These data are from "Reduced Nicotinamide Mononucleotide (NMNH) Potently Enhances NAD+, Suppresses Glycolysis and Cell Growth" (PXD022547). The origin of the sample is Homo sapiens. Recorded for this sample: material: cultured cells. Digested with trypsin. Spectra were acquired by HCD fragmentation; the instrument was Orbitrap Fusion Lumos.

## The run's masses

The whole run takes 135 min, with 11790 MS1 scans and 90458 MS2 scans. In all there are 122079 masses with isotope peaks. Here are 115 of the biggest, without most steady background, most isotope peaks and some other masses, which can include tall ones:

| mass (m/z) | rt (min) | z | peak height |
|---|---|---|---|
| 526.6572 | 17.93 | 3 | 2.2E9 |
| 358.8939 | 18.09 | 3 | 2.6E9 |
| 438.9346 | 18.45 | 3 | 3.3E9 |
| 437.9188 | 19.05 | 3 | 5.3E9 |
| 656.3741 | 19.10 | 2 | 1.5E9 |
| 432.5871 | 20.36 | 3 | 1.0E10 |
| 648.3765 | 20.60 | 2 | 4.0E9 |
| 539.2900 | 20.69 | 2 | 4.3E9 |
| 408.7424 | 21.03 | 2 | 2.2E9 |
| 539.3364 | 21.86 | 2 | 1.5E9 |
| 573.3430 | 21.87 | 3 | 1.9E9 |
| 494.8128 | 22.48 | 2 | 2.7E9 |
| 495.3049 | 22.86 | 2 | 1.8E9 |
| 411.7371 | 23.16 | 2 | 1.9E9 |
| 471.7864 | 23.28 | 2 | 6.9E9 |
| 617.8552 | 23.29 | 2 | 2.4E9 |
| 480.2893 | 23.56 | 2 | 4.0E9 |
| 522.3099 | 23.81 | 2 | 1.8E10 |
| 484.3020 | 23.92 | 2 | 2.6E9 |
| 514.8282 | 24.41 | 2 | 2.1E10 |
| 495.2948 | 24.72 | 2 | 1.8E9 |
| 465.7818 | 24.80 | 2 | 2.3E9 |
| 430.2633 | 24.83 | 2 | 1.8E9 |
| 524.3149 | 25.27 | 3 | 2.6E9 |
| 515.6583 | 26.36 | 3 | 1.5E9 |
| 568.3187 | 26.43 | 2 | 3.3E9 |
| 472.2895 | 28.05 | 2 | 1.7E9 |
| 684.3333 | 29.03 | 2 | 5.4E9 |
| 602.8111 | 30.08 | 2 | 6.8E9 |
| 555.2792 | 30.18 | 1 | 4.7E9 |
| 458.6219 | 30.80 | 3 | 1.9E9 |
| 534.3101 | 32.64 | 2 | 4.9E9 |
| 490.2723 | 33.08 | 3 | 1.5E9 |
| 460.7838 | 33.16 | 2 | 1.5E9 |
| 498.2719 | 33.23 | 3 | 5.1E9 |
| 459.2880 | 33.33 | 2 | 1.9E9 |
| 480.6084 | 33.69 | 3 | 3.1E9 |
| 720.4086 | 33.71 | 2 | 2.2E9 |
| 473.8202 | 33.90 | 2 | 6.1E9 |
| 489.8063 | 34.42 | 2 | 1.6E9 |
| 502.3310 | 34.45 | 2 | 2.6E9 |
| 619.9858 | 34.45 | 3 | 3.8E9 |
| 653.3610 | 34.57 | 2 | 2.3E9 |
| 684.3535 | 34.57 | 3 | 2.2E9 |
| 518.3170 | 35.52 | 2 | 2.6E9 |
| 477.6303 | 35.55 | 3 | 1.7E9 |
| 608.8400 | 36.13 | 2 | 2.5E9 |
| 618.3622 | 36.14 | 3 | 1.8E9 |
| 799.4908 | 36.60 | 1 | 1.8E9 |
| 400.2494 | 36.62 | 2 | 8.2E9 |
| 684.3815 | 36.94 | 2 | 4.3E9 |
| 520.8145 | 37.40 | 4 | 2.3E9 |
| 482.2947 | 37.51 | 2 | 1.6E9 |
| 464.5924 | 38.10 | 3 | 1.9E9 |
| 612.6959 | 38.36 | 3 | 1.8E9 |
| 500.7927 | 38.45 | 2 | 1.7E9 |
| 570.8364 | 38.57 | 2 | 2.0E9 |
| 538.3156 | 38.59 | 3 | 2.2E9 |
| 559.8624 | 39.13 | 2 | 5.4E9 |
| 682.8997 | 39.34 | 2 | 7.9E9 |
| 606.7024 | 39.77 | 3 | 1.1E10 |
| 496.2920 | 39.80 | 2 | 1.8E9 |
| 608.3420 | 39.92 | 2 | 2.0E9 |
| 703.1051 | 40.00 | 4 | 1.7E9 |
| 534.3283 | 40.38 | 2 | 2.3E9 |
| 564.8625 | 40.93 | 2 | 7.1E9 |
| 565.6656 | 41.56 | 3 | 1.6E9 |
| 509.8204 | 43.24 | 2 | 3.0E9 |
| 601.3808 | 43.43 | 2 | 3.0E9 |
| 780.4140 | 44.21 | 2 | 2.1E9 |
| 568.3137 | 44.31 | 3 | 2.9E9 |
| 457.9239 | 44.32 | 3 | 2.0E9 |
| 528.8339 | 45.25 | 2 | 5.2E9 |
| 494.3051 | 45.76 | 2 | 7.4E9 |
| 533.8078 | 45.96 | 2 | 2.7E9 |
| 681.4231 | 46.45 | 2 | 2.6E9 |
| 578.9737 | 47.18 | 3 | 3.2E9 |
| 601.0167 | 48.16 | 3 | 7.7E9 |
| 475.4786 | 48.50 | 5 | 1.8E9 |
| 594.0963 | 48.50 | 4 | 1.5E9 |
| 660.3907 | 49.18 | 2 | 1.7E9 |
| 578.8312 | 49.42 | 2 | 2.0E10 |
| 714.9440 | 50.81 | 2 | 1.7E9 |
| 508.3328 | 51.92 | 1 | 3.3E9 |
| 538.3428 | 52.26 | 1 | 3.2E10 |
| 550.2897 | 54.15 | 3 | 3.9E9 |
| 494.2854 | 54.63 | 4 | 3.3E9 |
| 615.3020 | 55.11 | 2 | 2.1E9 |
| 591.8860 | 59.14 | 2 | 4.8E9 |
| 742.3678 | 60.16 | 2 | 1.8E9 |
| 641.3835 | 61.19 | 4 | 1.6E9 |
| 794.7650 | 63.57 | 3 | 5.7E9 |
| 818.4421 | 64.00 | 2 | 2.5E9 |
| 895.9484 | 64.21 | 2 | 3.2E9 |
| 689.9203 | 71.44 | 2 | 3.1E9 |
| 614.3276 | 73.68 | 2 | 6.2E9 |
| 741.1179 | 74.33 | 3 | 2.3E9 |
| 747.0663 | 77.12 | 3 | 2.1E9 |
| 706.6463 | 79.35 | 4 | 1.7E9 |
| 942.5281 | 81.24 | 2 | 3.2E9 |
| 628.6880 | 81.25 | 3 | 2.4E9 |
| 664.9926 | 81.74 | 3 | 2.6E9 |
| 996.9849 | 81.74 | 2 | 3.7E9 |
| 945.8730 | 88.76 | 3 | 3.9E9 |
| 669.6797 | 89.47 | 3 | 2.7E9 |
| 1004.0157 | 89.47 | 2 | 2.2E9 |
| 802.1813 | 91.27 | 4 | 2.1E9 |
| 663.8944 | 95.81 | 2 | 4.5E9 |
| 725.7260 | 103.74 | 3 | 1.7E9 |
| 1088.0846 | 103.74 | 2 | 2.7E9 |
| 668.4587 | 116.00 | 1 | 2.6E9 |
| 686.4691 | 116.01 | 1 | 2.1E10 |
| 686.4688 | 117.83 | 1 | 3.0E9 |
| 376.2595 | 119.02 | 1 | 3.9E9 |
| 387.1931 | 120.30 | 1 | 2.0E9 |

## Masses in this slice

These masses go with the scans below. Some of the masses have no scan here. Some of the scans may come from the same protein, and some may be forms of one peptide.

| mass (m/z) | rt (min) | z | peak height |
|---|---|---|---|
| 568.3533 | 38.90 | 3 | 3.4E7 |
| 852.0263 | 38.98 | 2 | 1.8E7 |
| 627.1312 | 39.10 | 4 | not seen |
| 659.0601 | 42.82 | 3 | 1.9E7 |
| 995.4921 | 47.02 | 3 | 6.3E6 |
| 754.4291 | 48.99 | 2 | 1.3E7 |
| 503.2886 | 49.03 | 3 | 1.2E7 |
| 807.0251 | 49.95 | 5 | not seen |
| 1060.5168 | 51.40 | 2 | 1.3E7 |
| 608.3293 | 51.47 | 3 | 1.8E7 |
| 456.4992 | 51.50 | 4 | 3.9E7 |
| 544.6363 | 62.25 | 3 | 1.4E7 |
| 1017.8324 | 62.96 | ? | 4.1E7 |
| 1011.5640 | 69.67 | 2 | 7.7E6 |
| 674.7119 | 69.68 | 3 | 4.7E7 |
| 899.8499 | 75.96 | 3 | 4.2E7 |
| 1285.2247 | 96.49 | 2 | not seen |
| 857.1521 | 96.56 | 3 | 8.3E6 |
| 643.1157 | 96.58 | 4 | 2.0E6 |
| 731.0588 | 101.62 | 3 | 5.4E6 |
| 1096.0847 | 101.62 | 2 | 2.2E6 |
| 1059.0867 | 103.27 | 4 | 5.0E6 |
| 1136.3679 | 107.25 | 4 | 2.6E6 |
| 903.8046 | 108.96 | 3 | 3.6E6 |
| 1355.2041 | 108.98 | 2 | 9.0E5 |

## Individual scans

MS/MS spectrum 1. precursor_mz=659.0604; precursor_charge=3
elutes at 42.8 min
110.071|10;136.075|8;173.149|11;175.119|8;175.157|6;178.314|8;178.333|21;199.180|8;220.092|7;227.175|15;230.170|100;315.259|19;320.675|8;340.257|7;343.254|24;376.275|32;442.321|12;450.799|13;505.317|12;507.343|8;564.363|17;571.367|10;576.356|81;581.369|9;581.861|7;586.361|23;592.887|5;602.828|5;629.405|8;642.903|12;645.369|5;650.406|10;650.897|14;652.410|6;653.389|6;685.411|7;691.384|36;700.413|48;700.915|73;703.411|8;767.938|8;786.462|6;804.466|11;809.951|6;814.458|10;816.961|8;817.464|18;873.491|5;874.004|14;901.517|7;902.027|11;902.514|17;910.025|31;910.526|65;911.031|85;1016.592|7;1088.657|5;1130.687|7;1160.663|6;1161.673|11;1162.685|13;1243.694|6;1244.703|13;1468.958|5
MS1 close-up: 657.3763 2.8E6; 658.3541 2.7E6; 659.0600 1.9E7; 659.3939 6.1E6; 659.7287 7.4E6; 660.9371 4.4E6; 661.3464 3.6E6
Peak annotations: 376.28 [y1]; 505.32 [y2]; 576.36 [y3]; 691.38 [y4]; 804.47 [y5]; 581.37 [y6 2+]; 816.96 [y10 2+]; 343.25 [b1]; 442.32 [b2]; 571.37 [b3]; 685.41 [b4]; 814.46 [b5]; 586.36 [b6 2+]; 642.90 [b7 2+]; 700.41 [b8 2+]; 786.46 [y5-H2O]; 315.26 [a1]; 653.39 [prec-NH3 3+]; 230.17 [whole tag]; 700.92 [b8 2+ M+1]
Candidate: [TMT6plex]-IVENEK[TMT6plex]IN[Deamidated]AEK[TMT6plex]
Confidence: near certain, 99%

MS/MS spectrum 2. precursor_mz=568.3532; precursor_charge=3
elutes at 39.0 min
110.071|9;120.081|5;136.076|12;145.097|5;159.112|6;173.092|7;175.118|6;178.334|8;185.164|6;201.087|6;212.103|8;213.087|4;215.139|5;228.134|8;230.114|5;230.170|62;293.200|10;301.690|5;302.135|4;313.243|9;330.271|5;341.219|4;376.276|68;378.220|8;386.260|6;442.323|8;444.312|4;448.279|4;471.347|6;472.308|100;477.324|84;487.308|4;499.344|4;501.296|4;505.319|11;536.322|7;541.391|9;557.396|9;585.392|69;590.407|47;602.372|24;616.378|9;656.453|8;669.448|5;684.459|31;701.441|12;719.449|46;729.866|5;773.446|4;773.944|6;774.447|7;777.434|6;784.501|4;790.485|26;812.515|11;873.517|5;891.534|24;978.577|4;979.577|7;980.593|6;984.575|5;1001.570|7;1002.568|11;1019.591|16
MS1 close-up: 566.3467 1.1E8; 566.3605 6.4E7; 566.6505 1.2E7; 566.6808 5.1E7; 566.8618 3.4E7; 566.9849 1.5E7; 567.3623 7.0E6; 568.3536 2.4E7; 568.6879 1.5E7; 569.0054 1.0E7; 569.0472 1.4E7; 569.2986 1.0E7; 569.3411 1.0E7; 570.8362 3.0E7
Peak annotations: 376.28 [y1]; 477.32 [y2]; 590.41 [y3]; 719.45 [y4]; 790.49 [y5]; 891.53 [y6]; 1019.59 [y7]; 616.38 [y9 2+]; 472.31 [b2]; 585.39 [b3]; 293.20 [b3 2+]; 684.46 [b4]; 812.52 [b5]; 701.44 [y4-H2O]; 873.52 [y6-H2O]; 1002.57 [y7-NH3]; 501.30 [y7-H2O 2+]; 448.28 [b6-H2O 2+]; 444.31 [a2]; 557.40 [a3]; 145.10 [int(TA-CO)]; 173.09 [int(TA)]; 201.09 [int(AE)]; 212.10 [int(QT-H2O)]; 215.14 [int(LT)]; 228.13 [int(VQ)]; 230.11 [int(QT)]; 302.14 [int(TAE)]; 341.22 [int(LVQ)]; 471.35 [int(K[TMT6plex]L)]; 230.17 [whole tag]
Candidate: NK[TMT6plex]LVQTAELTK[TMT6plex]
Confidence: near certain, 99%

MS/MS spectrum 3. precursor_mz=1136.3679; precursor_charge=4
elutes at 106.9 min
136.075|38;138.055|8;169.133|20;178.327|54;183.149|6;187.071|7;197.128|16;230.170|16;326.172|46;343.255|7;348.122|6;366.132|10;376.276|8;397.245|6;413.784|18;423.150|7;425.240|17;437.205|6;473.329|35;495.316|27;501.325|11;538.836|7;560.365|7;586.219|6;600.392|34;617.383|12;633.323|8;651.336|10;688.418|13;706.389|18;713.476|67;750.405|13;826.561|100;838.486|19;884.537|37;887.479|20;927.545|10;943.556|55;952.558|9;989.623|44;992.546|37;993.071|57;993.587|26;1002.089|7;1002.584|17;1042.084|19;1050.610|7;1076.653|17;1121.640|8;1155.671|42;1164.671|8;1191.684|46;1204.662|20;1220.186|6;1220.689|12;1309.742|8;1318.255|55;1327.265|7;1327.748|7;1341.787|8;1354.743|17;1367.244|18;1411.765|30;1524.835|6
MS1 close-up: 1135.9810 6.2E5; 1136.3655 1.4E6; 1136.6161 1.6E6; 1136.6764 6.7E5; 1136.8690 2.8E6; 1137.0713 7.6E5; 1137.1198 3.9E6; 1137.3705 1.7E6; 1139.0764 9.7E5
Peak annotations: 376.28 [y1]; 473.33 [y2]; 560.37 [y3]; 617.38 [y4]; 688.42 [y5]; 884.54 [y7]; 887.48 [y15 2+]; 992.55 [y17 2+]; 1042.08 [y18 2+]; 1204.66 [y21 2+]; 1367.24 [y24 2+]; 343.26 [b1]; 501.33 [b3]; 600.39 [b4]; 713.48 [b5]; 826.56 [b6]; 989.62 [b7]; 1076.65 [b8]; 1191.68 [b9]; 1354.74 [b10]; 1411.77 [b11]; 838.49 [y15-H3PO4 2+]; 943.56 [y17-H3PO4 2+]; 1050.61 [y19-H3PO4 2+]; 1155.67 [y21-H3PO4 2+]; 1220.19 [y22-H3PO4 2+]; 1318.26 [y24-H3PO4 2+]; 169.13 [int(VP-CO)]; 187.07 [int(GE)]; 197.13 [int(VP)]; 326.17 [int(EVP)]; 348.12 [int(YSD-H2O)]; 366.13 [int(YSD)]; 423.15 [int(SDYG)]; 425.24 [int(EVPV)]; 651.34 [int(PVEPLD)]; 136.08 [immonium Y]; 230.17 [whole tag]; 1220.69 [y22-H3PO4 2+ M+1]
Candidate: [TMT6plex]-LASVLLYSDYGIGEVPVEPLDVPLPSTIRPAS[Phospho]PVAGSPK[TMT6plex]
Confidence: very likely, 90%

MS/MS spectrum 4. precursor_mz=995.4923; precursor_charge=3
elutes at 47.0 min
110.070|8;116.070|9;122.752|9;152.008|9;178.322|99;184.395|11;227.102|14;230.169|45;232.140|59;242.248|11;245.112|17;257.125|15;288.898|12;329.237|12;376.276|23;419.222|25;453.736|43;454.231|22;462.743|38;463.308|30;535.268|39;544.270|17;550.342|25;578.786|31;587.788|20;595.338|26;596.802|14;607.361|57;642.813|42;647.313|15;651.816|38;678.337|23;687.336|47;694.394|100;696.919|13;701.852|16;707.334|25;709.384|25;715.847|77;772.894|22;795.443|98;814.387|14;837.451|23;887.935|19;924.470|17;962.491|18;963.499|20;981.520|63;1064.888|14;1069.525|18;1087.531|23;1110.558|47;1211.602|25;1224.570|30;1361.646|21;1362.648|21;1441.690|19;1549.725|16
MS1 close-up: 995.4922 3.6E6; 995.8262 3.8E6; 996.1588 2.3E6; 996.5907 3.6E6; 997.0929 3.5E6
Peak annotations: 376.28 [y1]; 463.31 [y2]; 550.34 [y3]; 607.36 [y4]; 694.39 [y5]; 795.44 [y6]; 981.52 [y7]; 1110.56 [y8]; 1211.60 [y9]; 1441.69 [y11]; 329.24 [b1]; 595.34 [b3]; 709.38 [b4]; 837.45 [b5]; 419.22 [b5 2+]; 924.47 [b6]; 462.74 [b6 2+]; 1087.53 [b7]; 544.27 [b7 2+]; 587.79 [b8 2+]; 651.82 [b9 2+]; 687.34 [b10 2+]; 715.85 [b11 2+]; 963.50 [y7-H2O]; 453.74 [b6-H2O 2+]; 454.23 [b6-NH3 2+]; 1069.53 [b7-H2O]; 535.27 [b7-H2O 2+]; 578.79 [b8-H2O 2+]; 642.81 [b9-H2O 2+]; 678.34 [b10-H2O 2+]; 707.33 [b11-NH3 2+]; 814.39 [b13-NH3 2+]; 257.13 [int(QAG)]; 110.07 [immonium H]; 230.17 [whole tag]
Candidate: [TMT6plex]-VEHNQSYSQAGITETEWTSGSSK[TMT6plex]
Confidence: near certain, 99%

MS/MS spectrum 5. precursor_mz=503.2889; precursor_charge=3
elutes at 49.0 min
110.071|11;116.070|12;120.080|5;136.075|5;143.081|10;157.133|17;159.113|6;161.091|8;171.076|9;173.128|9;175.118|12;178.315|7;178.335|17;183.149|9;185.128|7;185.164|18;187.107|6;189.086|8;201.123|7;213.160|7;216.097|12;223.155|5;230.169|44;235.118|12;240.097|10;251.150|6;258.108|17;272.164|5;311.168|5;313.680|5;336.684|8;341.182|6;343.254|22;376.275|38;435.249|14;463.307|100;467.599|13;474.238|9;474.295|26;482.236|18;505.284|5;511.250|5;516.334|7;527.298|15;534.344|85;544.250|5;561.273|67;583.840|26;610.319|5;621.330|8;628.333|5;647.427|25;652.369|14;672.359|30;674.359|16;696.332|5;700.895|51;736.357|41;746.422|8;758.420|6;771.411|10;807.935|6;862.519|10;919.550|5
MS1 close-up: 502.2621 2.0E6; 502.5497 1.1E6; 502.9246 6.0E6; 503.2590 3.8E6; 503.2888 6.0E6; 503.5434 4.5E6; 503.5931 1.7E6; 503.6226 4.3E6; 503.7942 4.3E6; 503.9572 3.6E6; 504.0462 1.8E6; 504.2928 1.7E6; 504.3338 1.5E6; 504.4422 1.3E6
Peak annotations: 376.28 [y1]; 463.31 [y2]; 534.34 [y3]; 647.43 [y4]; 862.52 [y6]; 189.09 [b2]; 223.16 [y2-H2O 2+]; 516.33 [y3-H2O]; 171.08 [b2-H2O]; 258.11 [b3-H2O]; 628.33 [b7-H2O]; 161.09 [a2]; 230.17 [whole tag]
Candidate: STSLASVSQLASK[TMT6plex]
Confidence: near certain, 99%

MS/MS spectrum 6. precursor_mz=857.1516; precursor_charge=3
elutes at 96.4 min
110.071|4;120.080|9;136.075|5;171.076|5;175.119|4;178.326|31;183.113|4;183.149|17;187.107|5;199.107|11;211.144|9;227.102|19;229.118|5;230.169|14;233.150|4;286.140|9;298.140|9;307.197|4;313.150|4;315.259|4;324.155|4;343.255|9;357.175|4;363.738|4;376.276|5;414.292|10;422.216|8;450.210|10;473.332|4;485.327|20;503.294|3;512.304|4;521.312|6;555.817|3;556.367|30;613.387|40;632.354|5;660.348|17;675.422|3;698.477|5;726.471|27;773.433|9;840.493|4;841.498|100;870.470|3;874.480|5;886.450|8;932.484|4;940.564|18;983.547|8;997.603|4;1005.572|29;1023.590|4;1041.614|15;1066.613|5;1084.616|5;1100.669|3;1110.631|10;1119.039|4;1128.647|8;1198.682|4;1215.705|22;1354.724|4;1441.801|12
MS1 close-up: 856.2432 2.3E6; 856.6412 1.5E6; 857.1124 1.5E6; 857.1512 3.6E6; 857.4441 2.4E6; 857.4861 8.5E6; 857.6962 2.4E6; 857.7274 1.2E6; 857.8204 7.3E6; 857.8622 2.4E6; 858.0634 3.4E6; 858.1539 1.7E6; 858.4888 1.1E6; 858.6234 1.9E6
Peak annotations: 233.15 [y2]; 1005.57 [y9]; 503.29 [y9 2+]; 1215.71 [y11]; 1441.80 [y13]; 343.26 [b1]; 414.29 [b2]; 485.33 [b3]; 556.37 [b4]; 613.39 [b5]; 726.47 [b6]; 841.50 [b7]; 940.56 [b8]; 1041.61 [b9]; 1128.65 [b10]; 1354.72 [b12]; 675.42 [y6-H2O]; 1198.68 [y11-NH3]; 1023.59 [b9-H2O]; 1110.63 [b10-H2O]; 315.26 [a1]; 698.48 [a6]; 183.15 [int(PL-CO)]; 199.11 [int(PT)]; 211.14 [int(PL)]; 227.10 [int(PE)]; 229.12 [int(LD)]; 286.14 [int(GLD)]; 313.15 [int(PTN)]; 324.16 [int(PEP)]; 357.18 [int(AGLD)]; 450.21 [int(PTNH)]; 660.35 [int(PLPTNH)]; 110.07 [immonium H]; 230.17 [whole tag]
Candidate: [TMT6plex]-IAAAGLDVTSPEPLPTNHPLLTL
Confidence: near certain, 99%

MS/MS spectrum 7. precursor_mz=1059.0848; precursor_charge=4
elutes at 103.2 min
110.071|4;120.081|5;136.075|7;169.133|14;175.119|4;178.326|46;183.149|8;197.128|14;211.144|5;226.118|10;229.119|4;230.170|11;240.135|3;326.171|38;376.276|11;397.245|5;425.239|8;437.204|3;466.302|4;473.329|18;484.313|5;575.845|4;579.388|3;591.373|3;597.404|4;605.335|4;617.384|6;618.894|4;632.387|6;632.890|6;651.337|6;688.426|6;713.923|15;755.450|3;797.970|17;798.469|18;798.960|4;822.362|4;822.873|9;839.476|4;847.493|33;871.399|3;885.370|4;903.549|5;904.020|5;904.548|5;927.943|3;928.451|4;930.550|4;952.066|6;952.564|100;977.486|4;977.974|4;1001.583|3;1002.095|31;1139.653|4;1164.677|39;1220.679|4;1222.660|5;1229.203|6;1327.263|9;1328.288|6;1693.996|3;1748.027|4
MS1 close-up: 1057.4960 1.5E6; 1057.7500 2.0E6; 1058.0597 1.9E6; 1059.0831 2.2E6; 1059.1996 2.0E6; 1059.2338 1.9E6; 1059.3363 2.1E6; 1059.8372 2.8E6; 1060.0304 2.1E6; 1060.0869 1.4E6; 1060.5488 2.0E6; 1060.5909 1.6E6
Relative to scan 3, the neutral mass is about 309.13 Da lighter. The peaks in common include scan 3's y1, y2, y4 and y5.
Peak annotations: 376.28 [y1]; 473.33 [y2]; 617.38 [y4]; 688.43 [y5]; 1139.65 [y10]; 755.45 [y13 2+]; 798.96 [y14 2+]; 1694.00 [y15]; 952.56 [y17 2+]; 1002.10 [y18 2+]; 1164.68 [y21 2+]; 1229.20 [y22 2+]; 1327.26 [y24 2+]; 484.31 [b5]; 597.40 [b6]; 847.49 [b8]; 1220.68 [y22-NH3 2+]; 466.30 [b5-H2O]; 579.39 [b6-H2O]; 169.13 [int(VP-CO)]; 183.15 [int(PL-CO)]; 197.13 [int(VP)]; 211.14 [int(PL)]; 229.12 [int(EV)]; 326.17 [int(EVP)]; 425.24 [int(EVPV)]; 651.34 [int(PVEPLD)]; 136.08 [immonium Y]; 230.17 [whole tag]
Candidate: LASVLLYSDYGIGEVPVEPLDVPLPSTIRPASPVAGSPK[TMT6plex]
Confidence: very likely, 90%

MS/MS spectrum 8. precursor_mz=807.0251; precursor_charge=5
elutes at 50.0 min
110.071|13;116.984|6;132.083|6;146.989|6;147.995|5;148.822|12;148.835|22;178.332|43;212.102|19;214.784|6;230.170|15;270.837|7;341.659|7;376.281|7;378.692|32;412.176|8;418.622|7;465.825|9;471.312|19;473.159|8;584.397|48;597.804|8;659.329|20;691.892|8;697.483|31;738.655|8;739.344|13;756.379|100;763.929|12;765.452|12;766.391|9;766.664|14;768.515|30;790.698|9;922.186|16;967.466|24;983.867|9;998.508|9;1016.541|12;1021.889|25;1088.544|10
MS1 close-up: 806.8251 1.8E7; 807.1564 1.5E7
Peak annotations: 659.33 [y5]; 756.38 [y6]; 378.69 [y6 2+]; 967.47 [y8]; 471.31 [b3]; 584.40 [b4]; 697.48 [b5]; 768.52 [b6]; 765.45 [b18 3+]; 983.87 [b24 3+]; 1021.89 [b25 3+]; 739.34 [y6-NH3]; 212.10 [int(NP)]; 110.07 [immonium H]; 230.17 [whole tag]
Candidate: [TMT6plex]-AGLLLAPGHQGPQRPVK[TMT6plex]DEPQDGENPNPPNWSR isolated at M+1
Confidence: likely, 70%
Alternatives: [TMT6plex]-AGLLLAPGHQGPQRPVK[TMT6plex]DEPQDGEN[Deamidated]PNPPNWSR - long shot, 5%

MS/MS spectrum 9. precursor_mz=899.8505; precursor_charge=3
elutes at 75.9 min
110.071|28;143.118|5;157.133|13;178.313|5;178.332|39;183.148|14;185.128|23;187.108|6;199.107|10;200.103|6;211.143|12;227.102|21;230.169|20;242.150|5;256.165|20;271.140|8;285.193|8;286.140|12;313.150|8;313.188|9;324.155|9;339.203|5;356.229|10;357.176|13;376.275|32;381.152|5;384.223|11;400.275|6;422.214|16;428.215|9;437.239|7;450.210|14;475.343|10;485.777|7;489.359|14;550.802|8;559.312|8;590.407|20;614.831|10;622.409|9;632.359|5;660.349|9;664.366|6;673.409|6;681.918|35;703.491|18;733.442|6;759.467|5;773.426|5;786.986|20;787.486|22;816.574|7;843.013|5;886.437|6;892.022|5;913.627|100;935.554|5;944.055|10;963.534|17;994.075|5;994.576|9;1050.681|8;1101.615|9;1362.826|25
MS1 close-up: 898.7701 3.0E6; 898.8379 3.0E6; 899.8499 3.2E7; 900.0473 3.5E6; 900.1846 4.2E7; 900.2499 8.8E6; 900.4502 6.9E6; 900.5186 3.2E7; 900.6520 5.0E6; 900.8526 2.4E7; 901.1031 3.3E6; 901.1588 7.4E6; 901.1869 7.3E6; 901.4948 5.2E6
Peak annotations: 376.28 [y1]; 489.36 [y2]; 590.41 [y3]; 703.49 [y4]; 816.57 [y5]; 913.63 [y6]; 1050.68 [y7]; 1362.83 [y10]; 681.92 [y10 2+]; 786.99 [y12 2+]; 994.08 [y16 2+]; 185.13 [b2]; 256.17 [b3]; 384.22 [b5]; 400.28 [y5-NH3 2+]; 673.41 [y10-NH3 2+]; 157.13 [a2]; 356.23 [a5]; 183.15 [int(PL-CO)]; 199.11 [int(PT)]; 200.10 [int(AAG)]; 211.14 [int(PL)]; 227.10 [int(PE)]; 242.15 [int(AGL)]; 271.14 [int(AAAG)]; 286.14 [int(GLD)]; 313.15 [int(PTN)]; 313.19 [int(AAGL)]; 324.16 [int(PEP)]; 357.18 [int(AGLD)]; 437.24 [int(PEPL)]; 450.21 [int(PTNH)]; 660.35 [int(PLPTNH)]; 110.07 [immonium H]; 230.17 [whole tag]; 787.49 [y12 2+ M+1]; 994.58 [y16 2+ M+1]
Candidate: IAAAGLDVTSPEPLPTNHPLLTLK[TMT6plex]
Confidence: near certain, 99%

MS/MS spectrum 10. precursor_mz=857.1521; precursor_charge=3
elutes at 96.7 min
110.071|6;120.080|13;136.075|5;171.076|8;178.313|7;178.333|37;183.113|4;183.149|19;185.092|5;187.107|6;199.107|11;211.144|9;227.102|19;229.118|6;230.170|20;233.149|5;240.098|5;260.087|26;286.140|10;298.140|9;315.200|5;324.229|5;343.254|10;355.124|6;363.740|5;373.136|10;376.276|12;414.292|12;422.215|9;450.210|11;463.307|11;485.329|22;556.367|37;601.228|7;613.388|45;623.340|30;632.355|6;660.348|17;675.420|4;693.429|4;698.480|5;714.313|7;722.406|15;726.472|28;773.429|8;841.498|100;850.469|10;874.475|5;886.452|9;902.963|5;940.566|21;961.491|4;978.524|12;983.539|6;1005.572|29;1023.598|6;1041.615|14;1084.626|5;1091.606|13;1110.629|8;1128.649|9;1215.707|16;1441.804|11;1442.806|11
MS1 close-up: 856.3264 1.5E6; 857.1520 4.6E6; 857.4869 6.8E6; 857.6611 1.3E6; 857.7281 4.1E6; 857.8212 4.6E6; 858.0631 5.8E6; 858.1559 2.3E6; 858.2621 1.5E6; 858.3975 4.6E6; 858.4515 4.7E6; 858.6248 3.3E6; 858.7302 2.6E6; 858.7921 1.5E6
Same precursor as scan 6 and at about the same time. Recurring here: that scan's b7, b8, b9, b10, y2, y9, y11 and y13.
Peak annotations: 233.15 [y2]; 693.43 [y6]; 1005.57 [y9]; 1215.71 [y11]; 1441.80 [y13]; 343.25 [b1]; 414.29 [b2]; 485.33 [b3]; 556.37 [b4]; 613.39 [b5]; 726.47 [b6]; 841.50 [b7]; 940.57 [b8]; 1041.62 [b9]; 1128.65 [b10]; 675.42 [y6-H2O]; 1023.60 [b9-H2O]; 1110.63 [b10-H2O]; 698.48 [a6]; 183.15 [int(PL-CO)]; 185.09 [int(SP)]; 199.11 [int(PT)]; 211.14 [int(PL)]; 227.10 [int(PE)]; 229.12 [int(LD)]; 286.14 [int(GLD)]; 324.23 [int(PLL)]; 450.21 [int(PTNH)]; 660.35 [int(PLPTNH)]; 110.07 [immonium H]; 230.17 [whole tag]; 1442.81 [y13 M+1]
Candidate: [TMT6plex]-IAAAGLDVTSPEPLPTNHPLLTL
Confidence: near certain, 99%

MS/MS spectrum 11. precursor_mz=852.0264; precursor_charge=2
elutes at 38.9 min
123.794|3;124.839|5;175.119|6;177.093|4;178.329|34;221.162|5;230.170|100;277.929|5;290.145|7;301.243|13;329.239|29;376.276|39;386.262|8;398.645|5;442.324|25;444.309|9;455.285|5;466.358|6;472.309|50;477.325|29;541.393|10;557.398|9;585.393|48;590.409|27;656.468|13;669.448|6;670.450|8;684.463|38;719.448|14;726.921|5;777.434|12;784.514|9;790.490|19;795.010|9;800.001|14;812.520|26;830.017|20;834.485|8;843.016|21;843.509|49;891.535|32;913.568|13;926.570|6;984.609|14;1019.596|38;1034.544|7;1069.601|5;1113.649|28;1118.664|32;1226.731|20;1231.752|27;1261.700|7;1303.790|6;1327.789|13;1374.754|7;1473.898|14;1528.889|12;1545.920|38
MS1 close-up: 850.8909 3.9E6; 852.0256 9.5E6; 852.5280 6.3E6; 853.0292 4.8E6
Same neutral mass as scan 2, at another charge and at about the same time. Recurring here: that scan's b5, y1, y2, y3, y4, y5, y6 and y7.
Peak annotations: 376.28 [y1]; 477.33 [y2]; 590.41 [y3]; 719.45 [y4]; 790.49 [y5]; 891.54 [y6]; 1019.60 [y7]; 1118.66 [y8]; 1231.75 [y9]; 795.01 [y10 2+]; 472.31 [b2]; 585.39 [b3]; 684.46 [b4]; 812.52 [b5]; 913.57 [b6]; 984.61 [b7]; 1113.65 [b8]; 1226.73 [b9]; 1327.79 [b10]; 455.29 [b2-NH3]; 444.31 [a2]; 557.40 [a3]; 656.47 [a4]; 843.02 [prec-H2O 2+]; 843.51 [prec-NH3 2+]; 230.17 [whole tag]
Candidate: NK[TMT6plex]LVQTAELTK[TMT6plex]
Confidence: near certain, 99%

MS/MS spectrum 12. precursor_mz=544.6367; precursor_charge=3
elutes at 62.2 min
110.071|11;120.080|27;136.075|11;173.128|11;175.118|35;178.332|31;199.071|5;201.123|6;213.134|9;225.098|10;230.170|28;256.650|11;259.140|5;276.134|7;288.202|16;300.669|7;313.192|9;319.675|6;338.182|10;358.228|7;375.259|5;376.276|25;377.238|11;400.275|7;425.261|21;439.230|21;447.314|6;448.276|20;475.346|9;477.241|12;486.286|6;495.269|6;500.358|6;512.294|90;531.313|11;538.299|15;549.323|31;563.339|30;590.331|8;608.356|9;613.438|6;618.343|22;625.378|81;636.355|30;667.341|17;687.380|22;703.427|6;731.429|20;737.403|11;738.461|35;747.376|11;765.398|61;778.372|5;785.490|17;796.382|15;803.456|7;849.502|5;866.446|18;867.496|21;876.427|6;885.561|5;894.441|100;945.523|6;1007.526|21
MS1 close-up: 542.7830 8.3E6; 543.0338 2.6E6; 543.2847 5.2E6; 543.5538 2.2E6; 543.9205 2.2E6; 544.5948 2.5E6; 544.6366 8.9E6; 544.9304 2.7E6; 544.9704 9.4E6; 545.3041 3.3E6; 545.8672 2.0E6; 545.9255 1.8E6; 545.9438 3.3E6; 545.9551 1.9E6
Peak annotations: 175.12 [y1]; 288.20 [y2]; 425.26 [y3]; 213.13 [y3 2+]; 512.29 [y4]; 256.65 [y4 2+]; 625.38 [y5]; 313.19 [y5 2+]; 738.46 [y6]; 867.50 [y7]; 377.24 [b1]; 448.28 [b2]; 549.32 [b3]; 636.36 [b4]; 765.40 [b5]; 894.44 [b6]; 1007.53 [b7]; 495.27 [y4-NH3]; 608.36 [y5-NH3]; 849.50 [y7-H2O]; 531.31 [b3-H2O]; 618.34 [b4-H2O]; 876.43 [b6-H2O]; 737.40 [a5]; 866.45 [a6]; 173.13 [int(LS-CO)]; 201.12 [int(LS)]; 225.10 [int(SH)]; 338.18 [int(LSH)]; 110.07 [immonium H]; 120.08 [immonium F]; 230.17 [whole tag]
Candidate: [TMT6plex]-FATSEELLSHLR
Confidence: near certain, 99%

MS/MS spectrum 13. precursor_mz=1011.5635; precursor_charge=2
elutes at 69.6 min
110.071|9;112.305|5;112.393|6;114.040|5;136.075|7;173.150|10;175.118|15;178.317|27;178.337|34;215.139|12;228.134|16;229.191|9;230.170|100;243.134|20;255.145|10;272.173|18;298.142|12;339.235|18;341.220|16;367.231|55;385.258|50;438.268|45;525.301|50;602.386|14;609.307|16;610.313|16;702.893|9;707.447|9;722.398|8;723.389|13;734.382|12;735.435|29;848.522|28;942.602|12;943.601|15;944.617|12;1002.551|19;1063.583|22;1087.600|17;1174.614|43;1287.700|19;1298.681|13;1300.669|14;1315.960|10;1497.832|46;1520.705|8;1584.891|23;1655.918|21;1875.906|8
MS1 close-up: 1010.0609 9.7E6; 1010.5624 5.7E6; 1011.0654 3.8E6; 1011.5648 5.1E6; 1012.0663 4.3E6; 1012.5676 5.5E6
Peak annotations: 175.12 [y1]; 272.17 [y2]; 385.26 [y3]; 734.38 [y6]; 1174.61 [y10]; 1287.70 [y11]; 1497.83 [y13]; 1655.92 [y15]; 367.23 [b1]; 438.27 [b2]; 525.30 [b3]; 735.44 [b5]; 848.52 [b6]; 255.15 [y2-NH3]; 339.24 [a1]; 707.45 [a5]; 215.14 [int(IT)]; 110.07 [immonium H]; 230.17 [whole tag]
Candidate: [TMT6plex]-HASPILPITEFSDIPR
Confidence: near certain, 99%

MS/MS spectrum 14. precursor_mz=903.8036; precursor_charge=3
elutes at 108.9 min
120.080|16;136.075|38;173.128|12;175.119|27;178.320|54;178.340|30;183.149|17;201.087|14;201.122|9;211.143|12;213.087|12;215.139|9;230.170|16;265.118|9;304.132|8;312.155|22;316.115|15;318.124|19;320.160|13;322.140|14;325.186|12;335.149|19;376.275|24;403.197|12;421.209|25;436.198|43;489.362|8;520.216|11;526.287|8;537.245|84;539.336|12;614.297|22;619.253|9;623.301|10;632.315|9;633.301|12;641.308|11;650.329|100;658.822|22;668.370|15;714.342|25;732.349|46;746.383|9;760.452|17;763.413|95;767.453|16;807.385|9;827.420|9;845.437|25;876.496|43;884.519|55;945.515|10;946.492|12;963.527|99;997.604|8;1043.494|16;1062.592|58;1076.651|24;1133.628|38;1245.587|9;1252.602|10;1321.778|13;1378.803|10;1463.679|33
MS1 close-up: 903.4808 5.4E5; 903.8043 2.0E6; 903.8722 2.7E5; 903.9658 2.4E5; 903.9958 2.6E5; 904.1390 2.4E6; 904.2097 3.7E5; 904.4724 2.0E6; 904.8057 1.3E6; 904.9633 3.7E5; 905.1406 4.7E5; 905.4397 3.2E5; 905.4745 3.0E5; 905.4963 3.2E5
Peak annotations: 175.12 [y1]; 335.15 [y2]; 436.20 [y3]; 537.25 [y4]; 650.33 [y5]; 763.41 [y6]; 876.50 [y7]; 963.53 [y8]; 1062.59 [y9]; 1133.63 [y10]; 320.16 [b3]; 421.21 [b4]; 732.35 [b7]; 845.44 [b8]; 946.49 [b9]; 1463.68 [b14]; 318.12 [y2-NH3]; 520.22 [y4-NH3]; 632.32 [y5-H2O]; 633.30 [y5-NH3]; 746.38 [y6-NH3]; 945.52 [y8-H2O]; 403.20 [b4-H2O]; 714.34 [b7-H2O]; 827.42 [b8-H2O]; 1043.49 [b10-H2O]; 1245.59 [b12-H2O]; 173.13 [int(SL-CO)]; 201.09 [int(AE)]; 201.12 [int(SL)]; 213.09 [int(PD)]; 215.14 [int(LT)]; 265.12 [int(YT)]; 304.13 [int(GYT-H2O)]; 312.16 [int(PDV)]; 322.14 [int(GYT)]; 526.29 [int(PDVLT)]; 136.08 [immonium Y]
Candidate: VGYTPDVLTDTTAELAVSLLLTTC[Carbamidomethyl]R
Confidence: near certain, 99%

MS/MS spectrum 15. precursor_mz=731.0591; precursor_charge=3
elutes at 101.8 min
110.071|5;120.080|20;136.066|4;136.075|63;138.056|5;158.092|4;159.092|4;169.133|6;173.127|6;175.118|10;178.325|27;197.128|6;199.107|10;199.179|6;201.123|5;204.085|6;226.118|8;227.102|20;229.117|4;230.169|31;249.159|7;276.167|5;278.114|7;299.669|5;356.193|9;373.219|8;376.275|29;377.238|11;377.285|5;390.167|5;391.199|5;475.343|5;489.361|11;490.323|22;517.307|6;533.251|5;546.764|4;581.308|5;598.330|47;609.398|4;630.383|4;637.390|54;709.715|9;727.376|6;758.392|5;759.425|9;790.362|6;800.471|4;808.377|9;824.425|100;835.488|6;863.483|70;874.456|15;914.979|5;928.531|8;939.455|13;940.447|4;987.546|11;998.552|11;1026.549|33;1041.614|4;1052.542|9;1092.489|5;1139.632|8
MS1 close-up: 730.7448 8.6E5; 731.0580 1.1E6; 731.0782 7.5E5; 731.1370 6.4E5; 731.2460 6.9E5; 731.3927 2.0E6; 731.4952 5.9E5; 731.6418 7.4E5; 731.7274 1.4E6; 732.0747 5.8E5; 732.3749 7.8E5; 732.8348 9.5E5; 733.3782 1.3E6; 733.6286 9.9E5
Peak annotations: 175.12 [y1]; 276.17 [y2]; 373.22 [y3]; 598.33 [y5]; 299.67 [y5 2+]; 727.38 [y6]; 824.43 [y7]; 939.46 [y8]; 1052.54 [y9]; 377.24 [b1]; 490.32 [b2]; 637.39 [b3]; 863.48 [b5]; 1026.55 [b6]; 1139.63 [b7]; 158.09 [y1-NH3]; 356.19 [y3-NH3]; 581.31 [y5-NH3]; 609.40 [a3]; 835.49 [a5]; 998.55 [a6]; 199.11 [int(PT)]; 201.12 [int(LD-CO)]; 226.12 [int(PQ)]; 227.10 [int(PE)]; 229.12 [int(LD)]; 390.17 [int(PEY)]; 120.08 [immonium F]; 136.08 [immonium Y]; 230.17 [whole tag]
Candidate: [TMT6plex]-FLFPEYILDPEPQPTR
Confidence: near certain, 99%

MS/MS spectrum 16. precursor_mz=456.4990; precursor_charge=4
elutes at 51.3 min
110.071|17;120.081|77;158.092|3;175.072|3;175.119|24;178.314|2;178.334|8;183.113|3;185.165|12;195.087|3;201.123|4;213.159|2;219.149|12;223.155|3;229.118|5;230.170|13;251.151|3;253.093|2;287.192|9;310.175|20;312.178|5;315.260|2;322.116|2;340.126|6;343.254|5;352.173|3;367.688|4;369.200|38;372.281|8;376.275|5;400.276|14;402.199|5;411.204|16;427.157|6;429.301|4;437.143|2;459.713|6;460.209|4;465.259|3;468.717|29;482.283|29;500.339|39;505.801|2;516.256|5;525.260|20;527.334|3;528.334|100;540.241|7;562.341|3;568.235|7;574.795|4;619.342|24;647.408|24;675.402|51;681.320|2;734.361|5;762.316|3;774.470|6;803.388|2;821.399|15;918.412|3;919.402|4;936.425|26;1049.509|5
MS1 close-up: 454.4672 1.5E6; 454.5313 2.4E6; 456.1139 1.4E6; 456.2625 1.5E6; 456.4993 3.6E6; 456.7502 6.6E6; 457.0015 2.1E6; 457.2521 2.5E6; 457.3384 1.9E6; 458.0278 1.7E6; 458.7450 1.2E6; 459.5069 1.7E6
Peak annotations: 175.12 [y1]; 312.18 [y2]; 369.20 [y3]; 482.28 [y4]; 619.34 [y5]; 310.18 [y5 2+]; 367.69 [y6 2+]; 821.40 [y7]; 411.20 [y7 2+]; 936.43 [y8]; 468.72 [y8 2+]; 1049.51 [y9]; 525.26 [y9 2+]; 574.80 [y10 2+]; 287.19 [b1]; 400.28 [b2]; 528.33 [b4]; 675.40 [b5]; 774.47 [b6]; 158.09 [y1-NH3]; 352.17 [y3-NH3]; 465.26 [y4-NH3]; 803.39 [y7-H2O]; 402.20 [y7-H2O 2+]; 918.41 [y8-H2O]; 919.40 [y8-NH3]; 459.71 [y8-H2O 2+]; 460.21 [y8-NH3 2+]; 516.26 [y9-H2O 2+]; 372.28 [a2]; 429.30 [a3]; 500.34 [a4]; 647.41 [a5]; 185.17 [int(VI-CO)]; 195.09 [int(GH)]; 201.12 [int(ID-CO)]; 213.16 [int(VI)]; 223.16 [int(HL-CO)]; 229.12 [int(ID)]; 251.15 [int(HL)]; 253.09 [int(DH)]; 322.12 [int(SDH-H2O)]; 340.13 [int(SDH)]; 110.07 [immonium H]; 120.08 [immonium F]; 230.17 [whole tag]
Candidate: [TMT6plex]-GLGAFVIDSDHLGHR
Confidence: near certain, 99%

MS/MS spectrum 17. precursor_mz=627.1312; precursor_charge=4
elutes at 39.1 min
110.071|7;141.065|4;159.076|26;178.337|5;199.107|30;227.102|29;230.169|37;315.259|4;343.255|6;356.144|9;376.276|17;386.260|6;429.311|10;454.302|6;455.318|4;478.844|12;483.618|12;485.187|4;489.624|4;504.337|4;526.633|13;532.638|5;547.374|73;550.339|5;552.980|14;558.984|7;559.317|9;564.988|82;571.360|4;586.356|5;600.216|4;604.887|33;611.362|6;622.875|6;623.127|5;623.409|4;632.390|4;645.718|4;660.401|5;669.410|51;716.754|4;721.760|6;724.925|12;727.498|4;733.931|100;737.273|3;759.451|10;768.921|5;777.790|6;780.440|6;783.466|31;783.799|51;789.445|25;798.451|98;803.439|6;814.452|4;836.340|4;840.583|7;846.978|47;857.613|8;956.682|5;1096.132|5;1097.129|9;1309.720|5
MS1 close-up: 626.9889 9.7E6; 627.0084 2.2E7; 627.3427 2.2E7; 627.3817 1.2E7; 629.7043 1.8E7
Against scan 1, this peptide measures about 530.34 Da heavier. Recurring here: that scan's b1, b3, b5, b6 2+ and y1.
Peak annotations: 376.28 [y1]; 550.34 [y3]; 454.30 [y4 2+]; 611.36 [y7 2+]; 645.72 [y11 3+]; 721.76 [y13 3+]; 343.26 [b1]; 571.36 [b3]; 814.45 [b5]; 586.36 [b6 2+]; 315.26 [a1]; 622.88 [prec-NH3 4+]; 230.17 [whole tag]; 623.13 [prec-NH3 4+ M+1]
Candidate: [TMT6plex]-IVENEK[TMT6plex]INAEK[TMT6plex]SSK[TMT6plex]
Confidence: very likely, 90%

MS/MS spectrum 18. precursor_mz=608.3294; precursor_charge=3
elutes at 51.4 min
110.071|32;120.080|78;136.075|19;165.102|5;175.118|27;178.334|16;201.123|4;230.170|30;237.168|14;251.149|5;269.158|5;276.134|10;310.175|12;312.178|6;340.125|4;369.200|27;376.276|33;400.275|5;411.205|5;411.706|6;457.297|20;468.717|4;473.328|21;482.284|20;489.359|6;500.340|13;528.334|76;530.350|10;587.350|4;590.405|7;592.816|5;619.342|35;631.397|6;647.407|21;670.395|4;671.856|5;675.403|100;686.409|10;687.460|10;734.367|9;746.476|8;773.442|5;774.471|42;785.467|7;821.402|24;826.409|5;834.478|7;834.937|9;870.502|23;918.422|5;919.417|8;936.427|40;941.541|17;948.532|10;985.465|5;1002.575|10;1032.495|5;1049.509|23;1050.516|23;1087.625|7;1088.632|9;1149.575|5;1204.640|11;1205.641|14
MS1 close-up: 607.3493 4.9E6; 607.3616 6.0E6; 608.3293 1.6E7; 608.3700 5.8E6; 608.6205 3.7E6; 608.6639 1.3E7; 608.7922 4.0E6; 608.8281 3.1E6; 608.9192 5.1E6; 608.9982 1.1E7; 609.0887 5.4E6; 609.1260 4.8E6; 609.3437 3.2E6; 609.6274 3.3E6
The same neutral mass as scan 16, in a different charge state and at about the same time. The peaks in common include scan 16's y4, y5, y5 2+, y7, y7 2+, y8, y8 2+ and y9.
Peak annotations: 175.12 [y1]; 312.18 [y2]; 369.20 [y3]; 482.28 [y4]; 619.34 [y5]; 310.18 [y5 2+]; 734.37 [y6]; 821.40 [y7]; 411.21 [y7 2+]; 936.43 [y8]; 468.72 [y8 2+]; 1049.51 [y9]; 400.28 [b2]; 457.30 [b3]; 528.33 [b4]; 675.40 [b5]; 774.47 [b6]; 1002.58 [b8]; 1204.64 [b10]; 918.42 [y8-H2O]; 1032.50 [y9-NH3]; 500.34 [a4]; 647.41 [a5]; 746.48 [a6]; 251.15 [int(HL)]; 276.13 [int(GAF)]; 340.13 [int(SDH)]; 110.07 [immonium H]; 120.08 [immonium F]; 230.17 [whole tag]; 1050.52 [y9 M+1]; 1205.64 [b10 M+1]
Candidate: [TMT6plex]-GLGAFVIDSDHLGHR
Confidence: near certain, 99%

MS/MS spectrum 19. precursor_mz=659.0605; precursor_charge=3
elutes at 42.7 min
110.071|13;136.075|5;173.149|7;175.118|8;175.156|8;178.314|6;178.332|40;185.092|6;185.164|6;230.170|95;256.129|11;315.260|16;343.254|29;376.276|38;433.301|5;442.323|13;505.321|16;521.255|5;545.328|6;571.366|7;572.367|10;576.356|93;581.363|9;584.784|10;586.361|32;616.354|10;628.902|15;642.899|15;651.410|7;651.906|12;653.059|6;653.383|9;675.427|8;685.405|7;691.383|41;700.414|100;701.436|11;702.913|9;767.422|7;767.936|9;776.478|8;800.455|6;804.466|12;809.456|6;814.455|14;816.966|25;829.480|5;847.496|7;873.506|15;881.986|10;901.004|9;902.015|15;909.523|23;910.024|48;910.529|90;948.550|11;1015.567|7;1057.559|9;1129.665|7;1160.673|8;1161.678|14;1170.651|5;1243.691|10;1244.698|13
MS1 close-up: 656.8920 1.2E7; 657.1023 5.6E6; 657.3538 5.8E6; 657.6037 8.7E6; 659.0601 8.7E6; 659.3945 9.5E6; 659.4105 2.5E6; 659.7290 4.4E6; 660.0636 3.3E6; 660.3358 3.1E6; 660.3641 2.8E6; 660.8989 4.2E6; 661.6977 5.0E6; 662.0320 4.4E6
Same precursor as scan 1 and at about the same time. The peaks in common include scan 1's b8 2+, y1, y2, y3, y4, y5, y6 2+ and y10 2+.
Peak annotations: 376.28 [y1]; 505.32 [y2]; 576.36 [y3]; 691.38 [y4]; 804.47 [y5]; 581.36 [y6 2+]; 702.91 [y8 2+]; 767.42 [y9 2+]; 816.97 [y10 2+]; 343.25 [b1]; 442.32 [b2]; 571.37 [b3]; 685.41 [b4]; 814.46 [b5]; 586.36 [b6 2+]; 642.90 [b7 2+]; 700.41 [b8 2+]; 800.46 [b10 2+]; 572.37 [y6-H2O 2+]; 315.26 [a1]; 653.06 [prec-H2O 3+]; 653.38 [prec-NH3 3+]; 230.17 [whole tag]
Candidate: [TMT6plex]-IVENEK[TMT6plex]IN[Deamidated]AEK[TMT6plex]
Confidence: near certain, 99%

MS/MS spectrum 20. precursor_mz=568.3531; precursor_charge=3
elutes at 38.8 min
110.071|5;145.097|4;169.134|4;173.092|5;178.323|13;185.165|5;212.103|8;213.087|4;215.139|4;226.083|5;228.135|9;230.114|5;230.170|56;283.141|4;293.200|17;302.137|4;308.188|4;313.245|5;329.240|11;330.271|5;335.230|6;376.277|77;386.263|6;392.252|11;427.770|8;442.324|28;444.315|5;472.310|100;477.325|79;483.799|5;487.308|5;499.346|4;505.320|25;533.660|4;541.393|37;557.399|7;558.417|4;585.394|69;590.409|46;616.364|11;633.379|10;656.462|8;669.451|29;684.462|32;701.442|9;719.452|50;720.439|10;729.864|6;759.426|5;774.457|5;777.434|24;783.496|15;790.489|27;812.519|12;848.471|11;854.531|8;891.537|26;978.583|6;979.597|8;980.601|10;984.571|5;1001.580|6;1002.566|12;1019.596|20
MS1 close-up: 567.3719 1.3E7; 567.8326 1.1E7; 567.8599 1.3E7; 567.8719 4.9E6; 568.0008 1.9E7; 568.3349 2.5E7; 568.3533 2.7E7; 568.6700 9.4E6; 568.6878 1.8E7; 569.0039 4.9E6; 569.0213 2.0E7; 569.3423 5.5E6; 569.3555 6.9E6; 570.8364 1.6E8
Same precursor as scan 2 and at about the same time. The peaks in common include scan 2's b5, y1, y2, y3, y4, y5, y6 and y7.
Peak annotations: 376.28 [y1]; 477.33 [y2]; 590.41 [y3]; 719.45 [y4]; 790.49 [y5]; 891.54 [y6]; 1019.60 [y7]; 472.31 [b2]; 585.39 [b3]; 293.20 [b3 2+]; 684.46 [b4]; 812.52 [b5]; 701.44 [y4-H2O]; 1001.58 [y7-H2O]; 1002.57 [y7-NH3]; 483.80 [b7-H2O 2+]; 444.32 [a2]; 557.40 [a3]; 145.10 [int(TA-CO)]; 173.09 [int(TA)]; 212.10 [int(QT-H2O)]; 215.14 [int(LT)]; 228.14 [int(VQ)]; 230.11 [int(QT)]; 302.14 [int(TAE)]; 230.17 [whole tag]
Candidate: NK[TMT6plex]LVQTAELTK[TMT6plex]
Confidence: near certain, 99%

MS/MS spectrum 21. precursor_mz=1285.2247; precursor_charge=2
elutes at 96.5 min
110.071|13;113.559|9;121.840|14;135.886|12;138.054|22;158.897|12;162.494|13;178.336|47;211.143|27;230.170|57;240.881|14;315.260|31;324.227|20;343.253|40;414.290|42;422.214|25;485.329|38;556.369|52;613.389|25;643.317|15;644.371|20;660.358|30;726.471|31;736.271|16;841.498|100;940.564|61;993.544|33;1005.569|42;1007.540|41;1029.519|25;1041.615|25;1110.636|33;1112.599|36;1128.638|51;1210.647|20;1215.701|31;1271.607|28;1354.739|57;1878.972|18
Same neutral mass as scan 10, in a different charge state and at about the same time. Recurring here: that scan's b5, b6, b7, b8, b9, b10, y9 and y11.
Peak annotations: 1005.57 [y9]; 1215.70 [y11]; 343.25 [b1]; 414.29 [b2]; 485.33 [b3]; 556.37 [b4]; 613.39 [b5]; 726.47 [b6]; 841.50 [b7]; 940.56 [b8]; 1041.62 [b9]; 1128.64 [b10]; 1354.74 [b12]; 1007.54 [b18 2+]; 1112.60 [b20 2+]; 1110.64 [b10-H2O]; 315.26 [a1]; 211.14 [int(PL)]; 324.23 [int(PLL)]; 110.07 [immonium H]; 230.17 [whole tag]
Candidate: [TMT6plex]-IAAAGLDVTSPEPLPTNHPLLTL
Confidence: near certain, 99%

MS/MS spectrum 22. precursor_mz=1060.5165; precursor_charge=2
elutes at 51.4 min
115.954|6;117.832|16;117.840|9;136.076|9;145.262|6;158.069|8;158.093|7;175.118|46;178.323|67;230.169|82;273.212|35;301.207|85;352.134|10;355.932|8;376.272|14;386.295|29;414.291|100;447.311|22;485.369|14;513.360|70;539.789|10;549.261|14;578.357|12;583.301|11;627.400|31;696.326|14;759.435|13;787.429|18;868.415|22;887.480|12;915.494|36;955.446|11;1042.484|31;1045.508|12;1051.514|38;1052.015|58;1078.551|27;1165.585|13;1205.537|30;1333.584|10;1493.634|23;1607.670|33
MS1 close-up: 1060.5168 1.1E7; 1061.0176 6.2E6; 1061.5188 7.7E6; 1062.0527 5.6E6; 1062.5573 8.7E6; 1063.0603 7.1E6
Peak annotations: 175.12 [y1]; 549.26 [y5]; 696.33 [y6]; 868.42 [y8]; 955.45 [y9]; 1042.48 [y10]; 1205.54 [y11]; 1333.58 [y12]; 1493.63 [y13]; 1607.67 [y14]; 301.21 [b1]; 414.29 [b2]; 513.36 [b3]; 627.40 [b4]; 787.43 [b5]; 915.49 [b6]; 1078.55 [b7]; 1165.59 [b8]; 158.09 [y1-NH3]; 273.21 [a1]; 386.30 [a2]; 485.37 [a3]; 759.44 [a5]; 1051.51 [prec-H2O 2+]; 1052.02 [prec-NH3 2+]; 136.08 [immonium Y]; 230.17 [whole tag]
Candidate: [TMT6plex]-ALVNC[Carbamidomethyl]QYSSATFSTGER
Confidence: near certain, 99%

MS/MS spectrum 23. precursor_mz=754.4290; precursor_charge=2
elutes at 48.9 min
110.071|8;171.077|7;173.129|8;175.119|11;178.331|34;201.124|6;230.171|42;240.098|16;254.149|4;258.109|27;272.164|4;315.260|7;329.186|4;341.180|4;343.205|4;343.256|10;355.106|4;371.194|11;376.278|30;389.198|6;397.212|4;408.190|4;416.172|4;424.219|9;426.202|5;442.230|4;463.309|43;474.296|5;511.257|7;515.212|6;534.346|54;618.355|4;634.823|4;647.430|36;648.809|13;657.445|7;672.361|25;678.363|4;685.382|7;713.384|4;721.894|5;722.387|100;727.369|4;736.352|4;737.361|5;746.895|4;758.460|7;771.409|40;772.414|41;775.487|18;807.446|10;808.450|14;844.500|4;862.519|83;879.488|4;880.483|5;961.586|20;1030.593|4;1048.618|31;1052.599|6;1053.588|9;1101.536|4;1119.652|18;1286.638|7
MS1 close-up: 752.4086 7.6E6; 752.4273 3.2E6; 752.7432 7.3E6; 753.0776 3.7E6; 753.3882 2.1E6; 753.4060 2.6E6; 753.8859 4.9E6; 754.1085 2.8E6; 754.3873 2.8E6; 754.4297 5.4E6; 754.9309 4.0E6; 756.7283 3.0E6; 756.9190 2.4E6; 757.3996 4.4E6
The same neutral mass as scan 5, in a different charge state and at about the same time. Shared peaks include scan 5's y1, y2, y3, y4 and y6.
Peak annotations: 376.28 [y1]; 463.31 [y2]; 534.35 [y3]; 647.43 [y4]; 775.49 [y5]; 862.52 [y6]; 961.59 [y7]; 1048.62 [y8]; 1119.65 [y9]; 389.20 [b4]; 758.46 [y5-NH3]; 844.50 [y6-H2O]; 171.08 [b2-H2O]; 258.11 [b3-H2O]; 371.19 [b4-H2O]; 442.23 [b5-H2O]; 173.13 [int(SL-CO)]; 201.12 [int(SL)]; 230.17 [whole tag]
Candidate: STSLASVSQLASK[TMT6plex]
Confidence: near certain, 99%

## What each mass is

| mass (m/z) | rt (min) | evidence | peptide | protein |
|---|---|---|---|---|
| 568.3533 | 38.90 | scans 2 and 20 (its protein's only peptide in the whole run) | NK[TMT6plex]LVQTAELTK[TMT6plex] | GMFB (rests on one peptide) |
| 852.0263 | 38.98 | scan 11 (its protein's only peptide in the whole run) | NK[TMT6plex]LVQTAELTK[TMT6plex] | GMFB (rests on one peptide) |
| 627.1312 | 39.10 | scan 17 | [TMT6plex]-IVENEK[TMT6plex]INAEK[TMT6plex]SSK[TMT6plex] | DPY30 |
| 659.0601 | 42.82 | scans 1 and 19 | [TMT6plex]-IVENEK[TMT6plex]IN[Deamidated]AEK[TMT6plex] | DPY30 |
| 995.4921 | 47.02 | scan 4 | [TMT6plex]-VEHNQSYSQAGITETEWTSGSSK[TMT6plex] | TMPO |
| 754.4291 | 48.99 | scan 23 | STSLASVSQLASK[TMT6plex] | CDKN2AIP |
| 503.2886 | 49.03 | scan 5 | STSLASVSQLASK[TMT6plex] | CDKN2AIP |
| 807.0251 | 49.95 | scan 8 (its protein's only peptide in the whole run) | [TMT6plex]-AGLLLAPGHQGPQRPVK[TMT6plex]DEPQDGENPNPPNWSR isolated at M+1 (uncertain) | NOA1, if the peptide is right (rests on one peptide) |
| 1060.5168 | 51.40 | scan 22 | [TMT6plex]-ALVNC[Carbamidomethyl]QYSSATFSTGER | EXOSC4 |
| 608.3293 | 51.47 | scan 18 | [TMT6plex]-GLGAFVIDSDHLGHR | COASY |
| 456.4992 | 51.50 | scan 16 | [TMT6plex]-GLGAFVIDSDHLGHR | COASY |
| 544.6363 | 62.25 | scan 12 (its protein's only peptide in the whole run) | [TMT6plex]-FATSEELLSHLR | ZNF503 (or a close relative) (rests on one peptide) |
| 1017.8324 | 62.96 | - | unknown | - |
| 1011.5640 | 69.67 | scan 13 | [TMT6plex]-HASPILPITEFSDIPR | TMPO |
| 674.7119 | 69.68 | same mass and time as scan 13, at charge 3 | [TMT6plex]-HASPILPITEFSDIPR | TMPO |
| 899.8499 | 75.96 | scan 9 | IAAAGLDVTSPEPLPTNHPLLTLK[TMT6plex] | GRHPR |
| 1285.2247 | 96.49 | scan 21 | [TMT6plex]-IAAAGLDVTSPEPLPTNHPLLTL | GRHPR |
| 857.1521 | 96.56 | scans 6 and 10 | [TMT6plex]-IAAAGLDVTSPEPLPTNHPLLTL | GRHPR |
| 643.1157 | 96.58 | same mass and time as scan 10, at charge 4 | [TMT6plex]-IAAAGLDVTSPEPLPTNHPLLTL | GRHPR |
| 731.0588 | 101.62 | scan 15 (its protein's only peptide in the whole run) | [TMT6plex]-FLFPEYILDPEPQPTR | NOA1 (rests on one peptide) |
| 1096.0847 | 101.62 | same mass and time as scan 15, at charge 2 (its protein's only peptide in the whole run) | [TMT6plex]-FLFPEYILDPEPQPTR | NOA1 (rests on one peptide) |
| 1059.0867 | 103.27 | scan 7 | LASVLLYSDYGIGEVPVEPLDVPLPSTIRPASPVAGSPK[TMT6plex] | COASY |
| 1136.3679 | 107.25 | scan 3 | [TMT6plex]-LASVLLYSDYGIGEVPVEPLDVPLPSTIRPAS[Phospho]PVAGSPK[TMT6plex] | COASY |
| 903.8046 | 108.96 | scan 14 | VGYTPDVLTDTTAELAVSLLLTTC[Carbamidomethyl]R | GRHPR |
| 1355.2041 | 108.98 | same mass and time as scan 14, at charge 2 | VGYTPDVLTDTTAELAVSLLLTTC[Carbamidomethyl]R | GRHPR |

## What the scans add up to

- Scans 1, 17 and 19: 2 peptides of Protein dpy-30 homolog (DPY30, Q9C005). These scans cover residues 30-43 of its 99 residues.
- Scans 3, 7, 16 and 18: 2 peptides of Bifunctional coenzyme A synthase (COASY, Q13057). These scans cover residues 147-185 and 380-394 of its 564 residues.
- Scans 4 and 13: 2 peptides of Lamina-associated polypeptide 2, isoforms beta/gamma (TMPO, P42167). These scans cover residues 217-239 and 304-319 of its 454 residues.
- Scans 6, 9, 10, 14 and 21: 3 peptides of Glyoxylate reductase/hydroxypyruvate reductase (GRHPR, Q9UBQ7). These scans cover residues 100-124 and 263-286 of its 328 residues.